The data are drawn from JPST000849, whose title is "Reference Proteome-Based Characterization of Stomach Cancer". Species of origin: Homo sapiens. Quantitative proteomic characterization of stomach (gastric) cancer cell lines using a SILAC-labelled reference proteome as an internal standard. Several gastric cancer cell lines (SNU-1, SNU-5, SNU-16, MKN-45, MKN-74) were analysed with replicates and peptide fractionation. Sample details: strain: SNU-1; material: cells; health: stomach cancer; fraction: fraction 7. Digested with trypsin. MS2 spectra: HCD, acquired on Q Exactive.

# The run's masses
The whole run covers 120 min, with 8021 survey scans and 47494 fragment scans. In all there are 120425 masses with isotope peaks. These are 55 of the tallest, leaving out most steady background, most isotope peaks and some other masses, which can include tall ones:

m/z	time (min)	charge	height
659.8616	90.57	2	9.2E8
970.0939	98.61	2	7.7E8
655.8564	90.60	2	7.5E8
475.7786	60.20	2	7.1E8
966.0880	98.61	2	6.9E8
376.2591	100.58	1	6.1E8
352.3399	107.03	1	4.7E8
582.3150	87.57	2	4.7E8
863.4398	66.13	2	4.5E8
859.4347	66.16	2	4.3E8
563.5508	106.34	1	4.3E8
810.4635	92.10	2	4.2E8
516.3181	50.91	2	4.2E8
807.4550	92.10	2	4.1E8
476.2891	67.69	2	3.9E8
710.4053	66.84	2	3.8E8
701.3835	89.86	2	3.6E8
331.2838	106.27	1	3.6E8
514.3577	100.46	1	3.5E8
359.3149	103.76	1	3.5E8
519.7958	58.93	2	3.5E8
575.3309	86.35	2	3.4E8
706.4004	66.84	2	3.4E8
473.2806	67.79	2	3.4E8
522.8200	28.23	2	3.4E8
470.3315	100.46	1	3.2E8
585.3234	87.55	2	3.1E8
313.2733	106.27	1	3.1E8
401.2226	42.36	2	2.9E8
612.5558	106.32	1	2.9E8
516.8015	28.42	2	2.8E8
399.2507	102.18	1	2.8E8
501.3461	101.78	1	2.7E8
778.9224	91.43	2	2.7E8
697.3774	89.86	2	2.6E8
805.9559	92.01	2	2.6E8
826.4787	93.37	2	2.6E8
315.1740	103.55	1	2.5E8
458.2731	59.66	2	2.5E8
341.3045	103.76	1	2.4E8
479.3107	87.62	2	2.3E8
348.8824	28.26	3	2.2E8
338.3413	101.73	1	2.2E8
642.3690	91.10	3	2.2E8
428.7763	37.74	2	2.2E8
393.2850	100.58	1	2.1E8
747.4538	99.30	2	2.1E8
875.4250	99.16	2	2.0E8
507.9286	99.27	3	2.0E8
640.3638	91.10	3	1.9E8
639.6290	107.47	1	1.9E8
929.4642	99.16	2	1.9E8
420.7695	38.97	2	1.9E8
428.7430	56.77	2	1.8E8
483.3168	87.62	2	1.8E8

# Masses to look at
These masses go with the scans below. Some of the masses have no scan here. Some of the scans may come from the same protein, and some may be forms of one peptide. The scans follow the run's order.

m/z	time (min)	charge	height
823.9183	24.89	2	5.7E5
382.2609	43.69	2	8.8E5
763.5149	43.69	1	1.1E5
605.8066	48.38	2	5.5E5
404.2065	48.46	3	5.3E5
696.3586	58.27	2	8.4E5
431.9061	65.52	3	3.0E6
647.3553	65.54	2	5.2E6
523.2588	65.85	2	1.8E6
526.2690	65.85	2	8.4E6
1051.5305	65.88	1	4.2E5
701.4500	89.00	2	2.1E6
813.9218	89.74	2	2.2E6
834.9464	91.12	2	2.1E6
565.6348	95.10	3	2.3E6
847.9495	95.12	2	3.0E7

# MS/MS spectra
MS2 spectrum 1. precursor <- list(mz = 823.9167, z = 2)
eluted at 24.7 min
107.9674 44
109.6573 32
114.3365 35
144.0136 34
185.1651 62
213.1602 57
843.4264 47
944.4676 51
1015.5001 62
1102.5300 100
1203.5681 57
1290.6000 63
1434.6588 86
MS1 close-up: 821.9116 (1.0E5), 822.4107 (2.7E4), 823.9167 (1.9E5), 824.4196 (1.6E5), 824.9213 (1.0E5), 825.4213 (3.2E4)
Annotation:
m/z 843.4264: y_8+
m/z 944.4676: y_9+
m/z 1015.5001: y_10+
m/z 1102.5300: y_11+
m/z 1203.5681: y_12+
m/z 1290.6000: y_13+
m/z 1434.6588: y_15+
m/z 213.1602: b_2+
m/z 185.1651: a_2+
Likeliest peptide: VLGSSTSATNSTSVSSR[Label:13C(6)]
How sure: 90%
Not ruled out: none close

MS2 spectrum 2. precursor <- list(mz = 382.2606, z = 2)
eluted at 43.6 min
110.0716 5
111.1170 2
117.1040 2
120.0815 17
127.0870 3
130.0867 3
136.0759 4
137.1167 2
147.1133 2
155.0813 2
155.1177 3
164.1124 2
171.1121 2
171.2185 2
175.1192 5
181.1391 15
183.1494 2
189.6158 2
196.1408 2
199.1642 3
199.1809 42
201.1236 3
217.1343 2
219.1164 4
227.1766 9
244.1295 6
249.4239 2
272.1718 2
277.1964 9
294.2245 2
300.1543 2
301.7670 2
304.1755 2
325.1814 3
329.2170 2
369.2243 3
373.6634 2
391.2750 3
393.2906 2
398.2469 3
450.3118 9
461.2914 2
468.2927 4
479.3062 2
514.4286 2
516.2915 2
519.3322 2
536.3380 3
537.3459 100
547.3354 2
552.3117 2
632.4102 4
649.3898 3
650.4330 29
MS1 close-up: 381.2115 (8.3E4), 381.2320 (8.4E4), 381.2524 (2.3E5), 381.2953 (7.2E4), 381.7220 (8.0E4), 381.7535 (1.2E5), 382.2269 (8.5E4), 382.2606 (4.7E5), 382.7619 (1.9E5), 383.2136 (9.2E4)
Annotation:
m/z 181.1391: y_1+
m/z 294.2245: y_2+
m/z 393.2906: y_3+
m/z 450.3118: y_4+
m/z 537.3459: y_5+
m/z 650.4330: y_6+
m/z 227.1766: b_2+
m/z 164.1124: y_1-NH3+
m/z 277.1964: y_2-NH3+
m/z 519.3322: y_5-H2O+
m/z 632.4102: y_6-H2O+
m/z 199.1809: a_2+
m/z 201.1236: internal LS
m/z 244.1295: internal SGV
Likeliest peptide: ILSGVIR[Label:13C(6)]
How sure: 99%
Not ruled out: none close

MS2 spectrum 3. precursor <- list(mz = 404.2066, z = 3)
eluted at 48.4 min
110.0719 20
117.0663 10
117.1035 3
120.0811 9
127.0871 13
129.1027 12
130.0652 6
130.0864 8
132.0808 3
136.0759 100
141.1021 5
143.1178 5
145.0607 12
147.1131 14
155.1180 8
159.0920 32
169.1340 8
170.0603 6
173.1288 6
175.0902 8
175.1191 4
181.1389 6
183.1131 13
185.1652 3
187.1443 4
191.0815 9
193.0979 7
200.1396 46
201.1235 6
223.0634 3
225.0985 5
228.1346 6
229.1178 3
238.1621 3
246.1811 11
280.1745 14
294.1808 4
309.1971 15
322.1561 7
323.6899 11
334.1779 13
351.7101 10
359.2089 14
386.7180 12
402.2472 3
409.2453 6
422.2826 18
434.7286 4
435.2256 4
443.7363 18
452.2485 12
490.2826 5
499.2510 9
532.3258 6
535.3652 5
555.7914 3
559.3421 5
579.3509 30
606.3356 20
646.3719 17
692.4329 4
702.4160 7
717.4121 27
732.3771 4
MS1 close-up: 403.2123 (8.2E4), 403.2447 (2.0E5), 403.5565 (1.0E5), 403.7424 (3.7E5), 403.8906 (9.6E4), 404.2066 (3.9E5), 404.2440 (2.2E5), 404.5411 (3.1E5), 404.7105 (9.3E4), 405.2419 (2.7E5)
Annotation:
m/z 181.1389: y_1+
m/z 238.1621: y_2+
m/z 309.1971: y_3+
m/z 422.2826: y_4+
m/z 559.3421: y_5+
m/z 280.1745: y_5++
m/z 646.3719: y_6+
m/z 323.6899: y_6++
m/z 717.4121: y_7+
m/z 359.2089: y_7++
m/z 452.2485: y_8++
m/z 145.0607: b_2+
m/z 443.7363: y_8-NH3++
m/z 117.0663: a_2+
m/z 225.0985: internal SH
m/z 110.0719: imm H
m/z 136.0759: imm Y
m/z 159.0920: imm W
Likeliest peptide: SGYWASHLAGR[Label:13C(6)]
How sure: 99%
Not ruled out: none close

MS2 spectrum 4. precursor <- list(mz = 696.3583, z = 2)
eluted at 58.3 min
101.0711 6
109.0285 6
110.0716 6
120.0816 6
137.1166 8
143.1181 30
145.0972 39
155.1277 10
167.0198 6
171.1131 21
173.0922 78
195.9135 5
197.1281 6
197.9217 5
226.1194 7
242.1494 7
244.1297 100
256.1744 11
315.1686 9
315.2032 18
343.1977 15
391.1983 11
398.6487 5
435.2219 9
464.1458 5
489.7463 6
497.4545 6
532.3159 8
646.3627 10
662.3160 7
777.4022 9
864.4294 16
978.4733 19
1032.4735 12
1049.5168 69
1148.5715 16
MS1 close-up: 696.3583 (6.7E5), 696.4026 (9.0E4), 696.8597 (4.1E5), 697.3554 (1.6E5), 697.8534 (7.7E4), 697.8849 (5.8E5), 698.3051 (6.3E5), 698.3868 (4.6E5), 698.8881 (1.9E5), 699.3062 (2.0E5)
Annotation:
m/z 155.1277: y_1+
m/z 256.1744: y_2+
m/z 532.3159: y_4+
m/z 646.3627: y_5+
m/z 777.4022: y_6+
m/z 864.4294: y_7+
m/z 978.4733: y_8+
m/z 489.7463: y_8++
m/z 1049.5168: y_9+
m/z 1148.5715: y_10+
m/z 173.0922: b_2+
m/z 244.1297: b_3+
m/z 343.1977: b_4+
m/z 137.1166: y_1-H2O+
m/z 1032.4735: y_9-NH3+
m/z 226.1194: b_3-H2O+
m/z 145.0972: a_2+
m/z 315.2032: a_4+
m/z 143.1181: internal AV-CO
m/z 171.1131: internal AV
m/z 242.1494: internal AAV
m/z 391.1983: internal NYL
Likeliest peptide: TAAVANSMNYLTK[Label:13C(6)15N(2)]
How sure: 99%
Not ruled out: none close

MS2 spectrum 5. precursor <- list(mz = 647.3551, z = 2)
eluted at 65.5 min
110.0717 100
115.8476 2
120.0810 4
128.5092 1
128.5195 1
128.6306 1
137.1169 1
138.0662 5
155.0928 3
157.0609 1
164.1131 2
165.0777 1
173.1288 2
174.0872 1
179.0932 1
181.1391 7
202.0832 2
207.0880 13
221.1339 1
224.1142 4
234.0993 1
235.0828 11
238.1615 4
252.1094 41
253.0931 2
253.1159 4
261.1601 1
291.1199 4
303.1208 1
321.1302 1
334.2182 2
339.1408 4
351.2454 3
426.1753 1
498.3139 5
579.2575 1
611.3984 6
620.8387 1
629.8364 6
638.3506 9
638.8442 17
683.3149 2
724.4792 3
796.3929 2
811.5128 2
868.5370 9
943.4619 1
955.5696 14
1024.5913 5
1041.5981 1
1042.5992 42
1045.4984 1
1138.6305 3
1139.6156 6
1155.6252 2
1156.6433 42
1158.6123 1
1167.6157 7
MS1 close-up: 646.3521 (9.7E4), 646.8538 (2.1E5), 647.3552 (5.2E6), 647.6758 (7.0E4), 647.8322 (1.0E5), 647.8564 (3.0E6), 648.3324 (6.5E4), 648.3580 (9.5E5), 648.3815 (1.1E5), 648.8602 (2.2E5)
Annotation:
m/z 181.1391: y_1+
m/z 238.1615: y_2+
m/z 351.2454: y_3+
m/z 498.3139: y_4+
m/z 611.3984: y_5+
m/z 724.4792: y_6+
m/z 811.5128: y_7+
m/z 868.5370: y_8+
m/z 955.5696: y_9+
m/z 1042.5992: y_10+
m/z 1156.6433: y_11+
m/z 252.1094: b_2+
m/z 339.1408: b_3+
m/z 426.1753: b_4+
m/z 683.3149: b_7+
m/z 796.3929: b_8+
m/z 943.4619: b_9+
m/z 164.1131: y_1-NH3+
m/z 221.1339: y_2-NH3+
m/z 334.2182: y_3-NH3+
m/z 1024.5913: y_10-H2O+
m/z 1138.6305: y_11-H2O+
m/z 1139.6156: y_11-NH3+
m/z 234.0993: b_2-H2O+
m/z 235.0828: b_2-NH3+
m/z 321.1302: b_3-H2O+
m/z 224.1142: a_2+
m/z 638.3506: parent-H2O++
m/z 638.8442: parent-NH3++
m/z 174.0872: internal NS-CO
m/z 202.0832: internal NS
m/z 261.1601: internal LF
m/z 110.0717: imm H
m/z 120.0810: imm F
Likeliest peptide: HNSSGSILFLGR[Label:13C(6)]
How sure: 99%
Not ruled out: none close

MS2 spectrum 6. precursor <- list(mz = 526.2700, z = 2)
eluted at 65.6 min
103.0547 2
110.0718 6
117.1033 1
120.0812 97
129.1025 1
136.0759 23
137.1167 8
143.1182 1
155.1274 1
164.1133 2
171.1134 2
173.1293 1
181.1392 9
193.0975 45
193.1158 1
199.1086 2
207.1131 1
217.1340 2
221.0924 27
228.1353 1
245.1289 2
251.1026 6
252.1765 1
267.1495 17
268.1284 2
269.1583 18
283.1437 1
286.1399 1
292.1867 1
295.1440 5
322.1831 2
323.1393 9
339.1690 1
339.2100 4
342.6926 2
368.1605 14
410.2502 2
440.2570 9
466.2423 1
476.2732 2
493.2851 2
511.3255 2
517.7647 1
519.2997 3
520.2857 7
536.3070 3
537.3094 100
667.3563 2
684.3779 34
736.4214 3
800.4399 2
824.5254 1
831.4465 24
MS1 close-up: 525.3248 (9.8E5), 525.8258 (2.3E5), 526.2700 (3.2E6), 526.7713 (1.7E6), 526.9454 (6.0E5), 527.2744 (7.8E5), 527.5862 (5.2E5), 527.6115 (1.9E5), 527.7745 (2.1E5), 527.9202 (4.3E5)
Annotation:
m/z 181.1392: y_1+
m/z 252.1765: y_2+
m/z 339.2100: y_3+
m/z 440.2570: y_4+
m/z 537.3094: y_5+
m/z 269.1583: y_5++
m/z 684.3779: y_6+
m/z 342.6926: y_6++
m/z 831.4465: y_7+
m/z 221.0924: b_2+
m/z 368.1605: b_3+
m/z 164.1133: y_1-NH3+
m/z 322.1831: y_3-NH3+
m/z 519.2997: y_5-H2O+
m/z 520.2857: y_5-NH3+
m/z 667.3563: y_6-NH3+
m/z 193.0975: a_2+
m/z 171.1134: internal PT-CO
m/z 199.1086: internal PT
m/z 217.1340: internal FP-CO
m/z 245.1289: internal FP
m/z 267.1495: internal FF-CO
m/z 268.1284: internal PTS-H2O
m/z 286.1399: internal PTS
m/z 295.1440: internal FF
m/z 120.0812: imm F
m/z 136.0759: imm Y
Likeliest peptide: GYFFPTSAR[Label:13C(6)]
How sure: 99%
Not ruled out: none close

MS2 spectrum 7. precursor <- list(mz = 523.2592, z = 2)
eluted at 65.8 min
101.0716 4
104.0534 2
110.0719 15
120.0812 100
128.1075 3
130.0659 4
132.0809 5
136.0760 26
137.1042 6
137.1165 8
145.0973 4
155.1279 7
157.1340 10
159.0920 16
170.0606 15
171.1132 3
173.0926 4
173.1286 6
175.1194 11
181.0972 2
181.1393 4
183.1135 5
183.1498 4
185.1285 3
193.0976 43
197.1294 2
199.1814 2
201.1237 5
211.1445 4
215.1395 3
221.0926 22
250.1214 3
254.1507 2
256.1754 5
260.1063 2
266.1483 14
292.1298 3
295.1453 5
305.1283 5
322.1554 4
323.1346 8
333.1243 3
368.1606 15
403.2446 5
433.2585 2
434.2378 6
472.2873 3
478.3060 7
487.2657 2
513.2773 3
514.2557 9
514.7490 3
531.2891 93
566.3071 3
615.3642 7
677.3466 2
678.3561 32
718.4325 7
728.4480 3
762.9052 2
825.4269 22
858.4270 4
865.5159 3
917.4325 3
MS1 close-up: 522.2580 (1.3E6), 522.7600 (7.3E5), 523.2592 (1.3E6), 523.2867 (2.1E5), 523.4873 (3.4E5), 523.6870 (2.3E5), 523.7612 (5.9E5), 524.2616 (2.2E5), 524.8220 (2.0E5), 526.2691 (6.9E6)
Against scan 6, the neutral mass is about 6.02 Da lighter. Shared peaks include that scan's b_2+ and b_3+. Shifted by that mass, divided by the ion's charge: scan 6's y_1+ to 175.1194, y_4+ to 434.2378, y_5+ to 531.2891, y_5++ to 266.1483, y_6+ to 678.3561.
Annotation:
m/z 175.1194: y_1+
m/z 434.2378: y_4+
m/z 531.2891: y_5+
m/z 266.1483: y_5++
m/z 678.3561: y_6+
m/z 825.4269: y_7+
m/z 221.0926: b_2+
m/z 368.1606: b_3+
m/z 513.2773: y_5-H2O+
m/z 193.0976: a_2+
m/z 514.2557: parent-H2O++
m/z 514.7490: parent-NH3++
m/z 295.1453: internal FF
m/z 120.0812: imm F
m/z 136.0760: imm Y
Likeliest peptide: GYFFPTSAR
How sure: 99%
Not ruled out: none close

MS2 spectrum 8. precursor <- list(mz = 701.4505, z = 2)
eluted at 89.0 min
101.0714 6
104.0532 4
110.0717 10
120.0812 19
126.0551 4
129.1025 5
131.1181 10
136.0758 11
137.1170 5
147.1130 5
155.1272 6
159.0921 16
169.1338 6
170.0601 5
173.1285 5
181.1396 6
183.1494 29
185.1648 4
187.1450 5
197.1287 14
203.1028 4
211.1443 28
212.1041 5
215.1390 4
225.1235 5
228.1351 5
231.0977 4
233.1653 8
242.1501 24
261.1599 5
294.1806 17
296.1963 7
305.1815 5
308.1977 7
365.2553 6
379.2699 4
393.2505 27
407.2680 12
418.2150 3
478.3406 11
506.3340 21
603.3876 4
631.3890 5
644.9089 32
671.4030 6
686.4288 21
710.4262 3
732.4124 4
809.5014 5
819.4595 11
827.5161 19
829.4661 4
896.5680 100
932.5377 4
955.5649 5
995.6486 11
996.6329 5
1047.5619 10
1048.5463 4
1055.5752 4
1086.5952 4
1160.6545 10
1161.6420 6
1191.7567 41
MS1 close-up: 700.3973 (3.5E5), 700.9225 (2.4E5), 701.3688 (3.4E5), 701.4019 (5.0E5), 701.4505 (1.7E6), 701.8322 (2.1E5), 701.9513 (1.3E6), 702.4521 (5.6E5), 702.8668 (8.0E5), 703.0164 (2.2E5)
Annotation:
m/z 181.1396: y_1+
m/z 686.4288: y_6+
m/z 896.5680: y_8+
m/z 1191.7567: y_11+
m/z 644.9089: y_12++
m/z 211.1443: b_2+
m/z 308.1977: b_3+
m/z 407.2680: b_4+
m/z 506.3340: b_5+
m/z 603.3876: b_6+
m/z 183.1494: a_2+
m/z 379.2699: a_4+
m/z 478.3406: a_5+
m/z 169.1338: internal PV-CO
m/z 187.1450: internal TL-CO
m/z 197.1287: internal PV
m/z 215.1390: internal TL
m/z 294.1806: internal PPV
m/z 296.1963: internal PVV
m/z 393.2505: internal PPVV
Likeliest peptide: LPPVVPLPPPTLR[Label:13C(6)]
How sure: 99%
Not ruled out: none close

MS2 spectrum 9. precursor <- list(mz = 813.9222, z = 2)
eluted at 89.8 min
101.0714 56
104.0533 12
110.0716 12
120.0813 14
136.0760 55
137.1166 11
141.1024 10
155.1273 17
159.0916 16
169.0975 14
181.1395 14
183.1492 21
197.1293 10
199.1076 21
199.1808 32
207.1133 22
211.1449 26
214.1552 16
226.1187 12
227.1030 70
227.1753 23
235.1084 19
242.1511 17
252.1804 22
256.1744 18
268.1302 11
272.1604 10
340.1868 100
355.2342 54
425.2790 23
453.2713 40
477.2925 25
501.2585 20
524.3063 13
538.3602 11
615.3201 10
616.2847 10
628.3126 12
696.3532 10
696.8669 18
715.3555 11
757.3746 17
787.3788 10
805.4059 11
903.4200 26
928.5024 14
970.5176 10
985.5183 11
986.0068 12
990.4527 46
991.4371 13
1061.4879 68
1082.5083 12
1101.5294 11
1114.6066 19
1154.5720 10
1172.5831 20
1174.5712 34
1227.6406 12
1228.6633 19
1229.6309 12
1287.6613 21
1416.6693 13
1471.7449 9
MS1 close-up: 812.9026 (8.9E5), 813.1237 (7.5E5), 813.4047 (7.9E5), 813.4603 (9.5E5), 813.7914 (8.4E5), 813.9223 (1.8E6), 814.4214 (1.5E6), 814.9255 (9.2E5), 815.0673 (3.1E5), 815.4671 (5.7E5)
Annotation:
m/z 155.1273: y_1+
m/z 256.1744: y_2+
m/z 501.2585: y_4+
m/z 616.2847: y_5+
m/z 715.3555: y_6+
m/z 903.4200: y_8+
m/z 990.4527: y_9+
m/z 1061.4879: y_10+
m/z 1174.5712: y_11+
m/z 1287.6613: y_12+
m/z 757.3746: y_14++
m/z 211.1449: b_2+
m/z 340.1868: b_3+
m/z 453.2713: b_4+
m/z 137.1166: y_1-H2O+
m/z 183.1492: a_2+
m/z 425.2790: a_4+
m/z 805.4059: parent-NH3++
m/z 272.1604: internal LAS
m/z 524.3063: internal PELLA
m/z 104.0533: imm M
Likeliest peptide: IPELLASGMVDNMTK[Label:13C(6)15N(2)]
How sure: 99%
Not ruled out: none close

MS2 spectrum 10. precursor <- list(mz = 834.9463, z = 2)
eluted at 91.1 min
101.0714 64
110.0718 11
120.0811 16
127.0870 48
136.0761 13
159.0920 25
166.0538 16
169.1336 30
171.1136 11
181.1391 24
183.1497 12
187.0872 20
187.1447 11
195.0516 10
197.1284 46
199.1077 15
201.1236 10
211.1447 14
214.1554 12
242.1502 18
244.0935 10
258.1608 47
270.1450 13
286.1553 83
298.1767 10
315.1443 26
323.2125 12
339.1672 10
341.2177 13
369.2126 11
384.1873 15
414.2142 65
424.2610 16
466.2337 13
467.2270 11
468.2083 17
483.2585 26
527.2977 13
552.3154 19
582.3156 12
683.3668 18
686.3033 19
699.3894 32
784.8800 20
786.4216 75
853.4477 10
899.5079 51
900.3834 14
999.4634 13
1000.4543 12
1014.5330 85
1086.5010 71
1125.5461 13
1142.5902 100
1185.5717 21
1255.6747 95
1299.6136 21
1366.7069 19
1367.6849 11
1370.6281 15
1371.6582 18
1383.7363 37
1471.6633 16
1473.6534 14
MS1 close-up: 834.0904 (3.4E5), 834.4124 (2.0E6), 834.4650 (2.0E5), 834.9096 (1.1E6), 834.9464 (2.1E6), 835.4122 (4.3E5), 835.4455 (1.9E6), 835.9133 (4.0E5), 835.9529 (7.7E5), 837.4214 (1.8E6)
Annotation:
m/z 181.1391: y_1+
m/z 323.2125: y_3+
m/z 424.2610: y_4+
m/z 552.3154: y_5+
m/z 699.3894: y_6+
m/z 786.4216: y_7+
m/z 899.5079: y_8+
m/z 1014.5330: y_9+
m/z 1142.5902: y_10+
m/z 1255.6747: y_11+
m/z 1383.7363: y_12+
m/z 286.1553: b_2+
m/z 414.2142: b_3+
m/z 527.2977: b_4+
m/z 1366.7069: y_12-NH3+
m/z 683.3668: y_12-H2O++
m/z 258.1608: a_2+
m/z 201.1236: internal LS
m/z 214.1554: internal QL-CO
m/z 242.1502: internal QL
m/z 244.0935: internal QD
m/z 315.1443: internal WQ
m/z 101.0714: imm Q
m/z 120.0811: imm F
m/z 159.0920: imm W
Likeliest peptide: VWQLQDLSFQTAAR[Label:13C(6)]
How sure: 99%
Not ruled out: none close

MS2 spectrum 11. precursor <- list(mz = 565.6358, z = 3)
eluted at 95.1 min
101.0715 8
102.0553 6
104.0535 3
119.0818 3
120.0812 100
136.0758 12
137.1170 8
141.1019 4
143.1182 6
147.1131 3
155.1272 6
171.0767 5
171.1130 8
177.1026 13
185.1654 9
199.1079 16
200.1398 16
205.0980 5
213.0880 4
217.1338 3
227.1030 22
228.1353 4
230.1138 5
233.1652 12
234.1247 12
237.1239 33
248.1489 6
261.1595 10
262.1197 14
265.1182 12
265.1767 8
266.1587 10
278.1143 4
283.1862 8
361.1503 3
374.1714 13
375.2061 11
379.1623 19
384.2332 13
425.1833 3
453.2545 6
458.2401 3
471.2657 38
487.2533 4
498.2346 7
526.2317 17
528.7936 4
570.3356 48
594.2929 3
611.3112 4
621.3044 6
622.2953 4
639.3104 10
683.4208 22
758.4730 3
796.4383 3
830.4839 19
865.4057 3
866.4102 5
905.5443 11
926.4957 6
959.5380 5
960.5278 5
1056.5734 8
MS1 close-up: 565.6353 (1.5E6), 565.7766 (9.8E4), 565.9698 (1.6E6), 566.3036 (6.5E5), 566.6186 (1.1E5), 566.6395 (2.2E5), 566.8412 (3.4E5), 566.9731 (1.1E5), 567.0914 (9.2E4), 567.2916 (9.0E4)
Annotation:
m/z 155.1272: y_1+
m/z 283.1862: y_2+
m/z 384.2332: y_3+
m/z 471.2657: y_4+
m/z 570.3356: y_5+
m/z 683.4208: y_6+
m/z 830.4839: y_7+
m/z 959.5380: y_8+
m/z 1056.5734: y_9+
m/z 528.7936: y_9++
m/z 265.1182: b_2+
m/z 379.1623: b_3+
m/z 526.2317: b_4+
m/z 639.3104: b_5+
m/z 865.4057: b_7+
m/z 137.1170: y_1-H2O+
m/z 265.1767: y_2-H2O+
m/z 266.1587: y_2-NH3+
m/z 453.2545: y_4-H2O+
m/z 361.1503: b_3-H2O+
m/z 621.3044: b_5-H2O+
m/z 622.2953: b_5-NH3+
m/z 237.1239: a_2+
m/z 498.2346: a_4+
m/z 199.1079: internal PE-CO
m/z 227.1030: internal PE
m/z 230.1138: internal TQ
m/z 233.1652: internal FL-CO
m/z 234.1247: internal NF-CO
m/z 261.1595: internal FL
m/z 262.1197: internal NF
m/z 278.1143: internal YN
m/z 374.1714: internal PEF
m/z 375.2061: internal NFL
m/z 425.1833: internal YNF
m/z 487.2533: internal FLPE
m/z 101.0715: imm Q
m/z 102.0553: imm E
m/z 120.0812: imm F
m/z 136.0758: imm Y
Likeliest peptide: TYNFLPEFLVSTQK[Label:13C(6)15N(2)]
How sure: 99%
Not ruled out: none close

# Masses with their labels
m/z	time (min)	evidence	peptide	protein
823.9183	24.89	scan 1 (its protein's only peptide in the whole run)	VLGSSTSATNSTSVSSR[Label:13C(6)]	PCLAF (rests on one peptide)
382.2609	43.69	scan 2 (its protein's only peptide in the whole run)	ILSGVIR[Label:13C(6)]	STXBP2 (rests on one peptide)
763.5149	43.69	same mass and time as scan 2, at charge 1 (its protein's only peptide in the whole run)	ILSGVIR[Label:13C(6)]	STXBP2 (rests on one peptide)
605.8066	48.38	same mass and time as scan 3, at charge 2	SGYWASHLAGR[Label:13C(6)]	UGGT1
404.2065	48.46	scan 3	SGYWASHLAGR[Label:13C(6)]	UGGT1
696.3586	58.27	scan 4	TAAVANSMNYLTK[Label:13C(6)15N(2)]	UGGT1
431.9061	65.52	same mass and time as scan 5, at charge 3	HNSSGSILFLGR[Label:13C(6)]	SERPINB1
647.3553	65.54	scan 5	HNSSGSILFLGR[Label:13C(6)]	SERPINB1
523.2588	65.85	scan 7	GYFFPTSAR	DHCR7
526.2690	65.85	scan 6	GYFFPTSAR[Label:13C(6)]	DHCR7
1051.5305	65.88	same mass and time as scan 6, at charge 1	GYFFPTSAR[Label:13C(6)]	DHCR7
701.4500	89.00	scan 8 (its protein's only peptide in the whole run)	LPPVVPLPPPTLR[Label:13C(6)]	MYO18A (rests on one peptide)
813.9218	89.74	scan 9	IPELLASGMVDNMTK[Label:13C(6)15N(2)]	SERPINB1
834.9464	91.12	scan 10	VWQLQDLSFQTAAR[Label:13C(6)]	UGGT1
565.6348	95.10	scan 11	TYNFLPEFLVSTQK[Label:13C(6)15N(2)]	SERPINB1
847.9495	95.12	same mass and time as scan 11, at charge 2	TYNFLPEFLVSTQK[Label:13C(6)15N(2)]	SERPINB1

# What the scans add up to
- Scans 3, 4 and 10: 3 peptides of UDP-glucose:glycoprotein glucosyltransferase 1 (UGGT1, Q9NYU2). These scans cover residues 320-333, 732-744 and 1400-1410 of its 1555 residues.
- Scans 5, 9 and 11: 3 peptides of Leukocyte elastase inhibitor (SERPINB1, P30740). These scans cover residues 97-110, 144-158 and 364-375 of its 379 residues.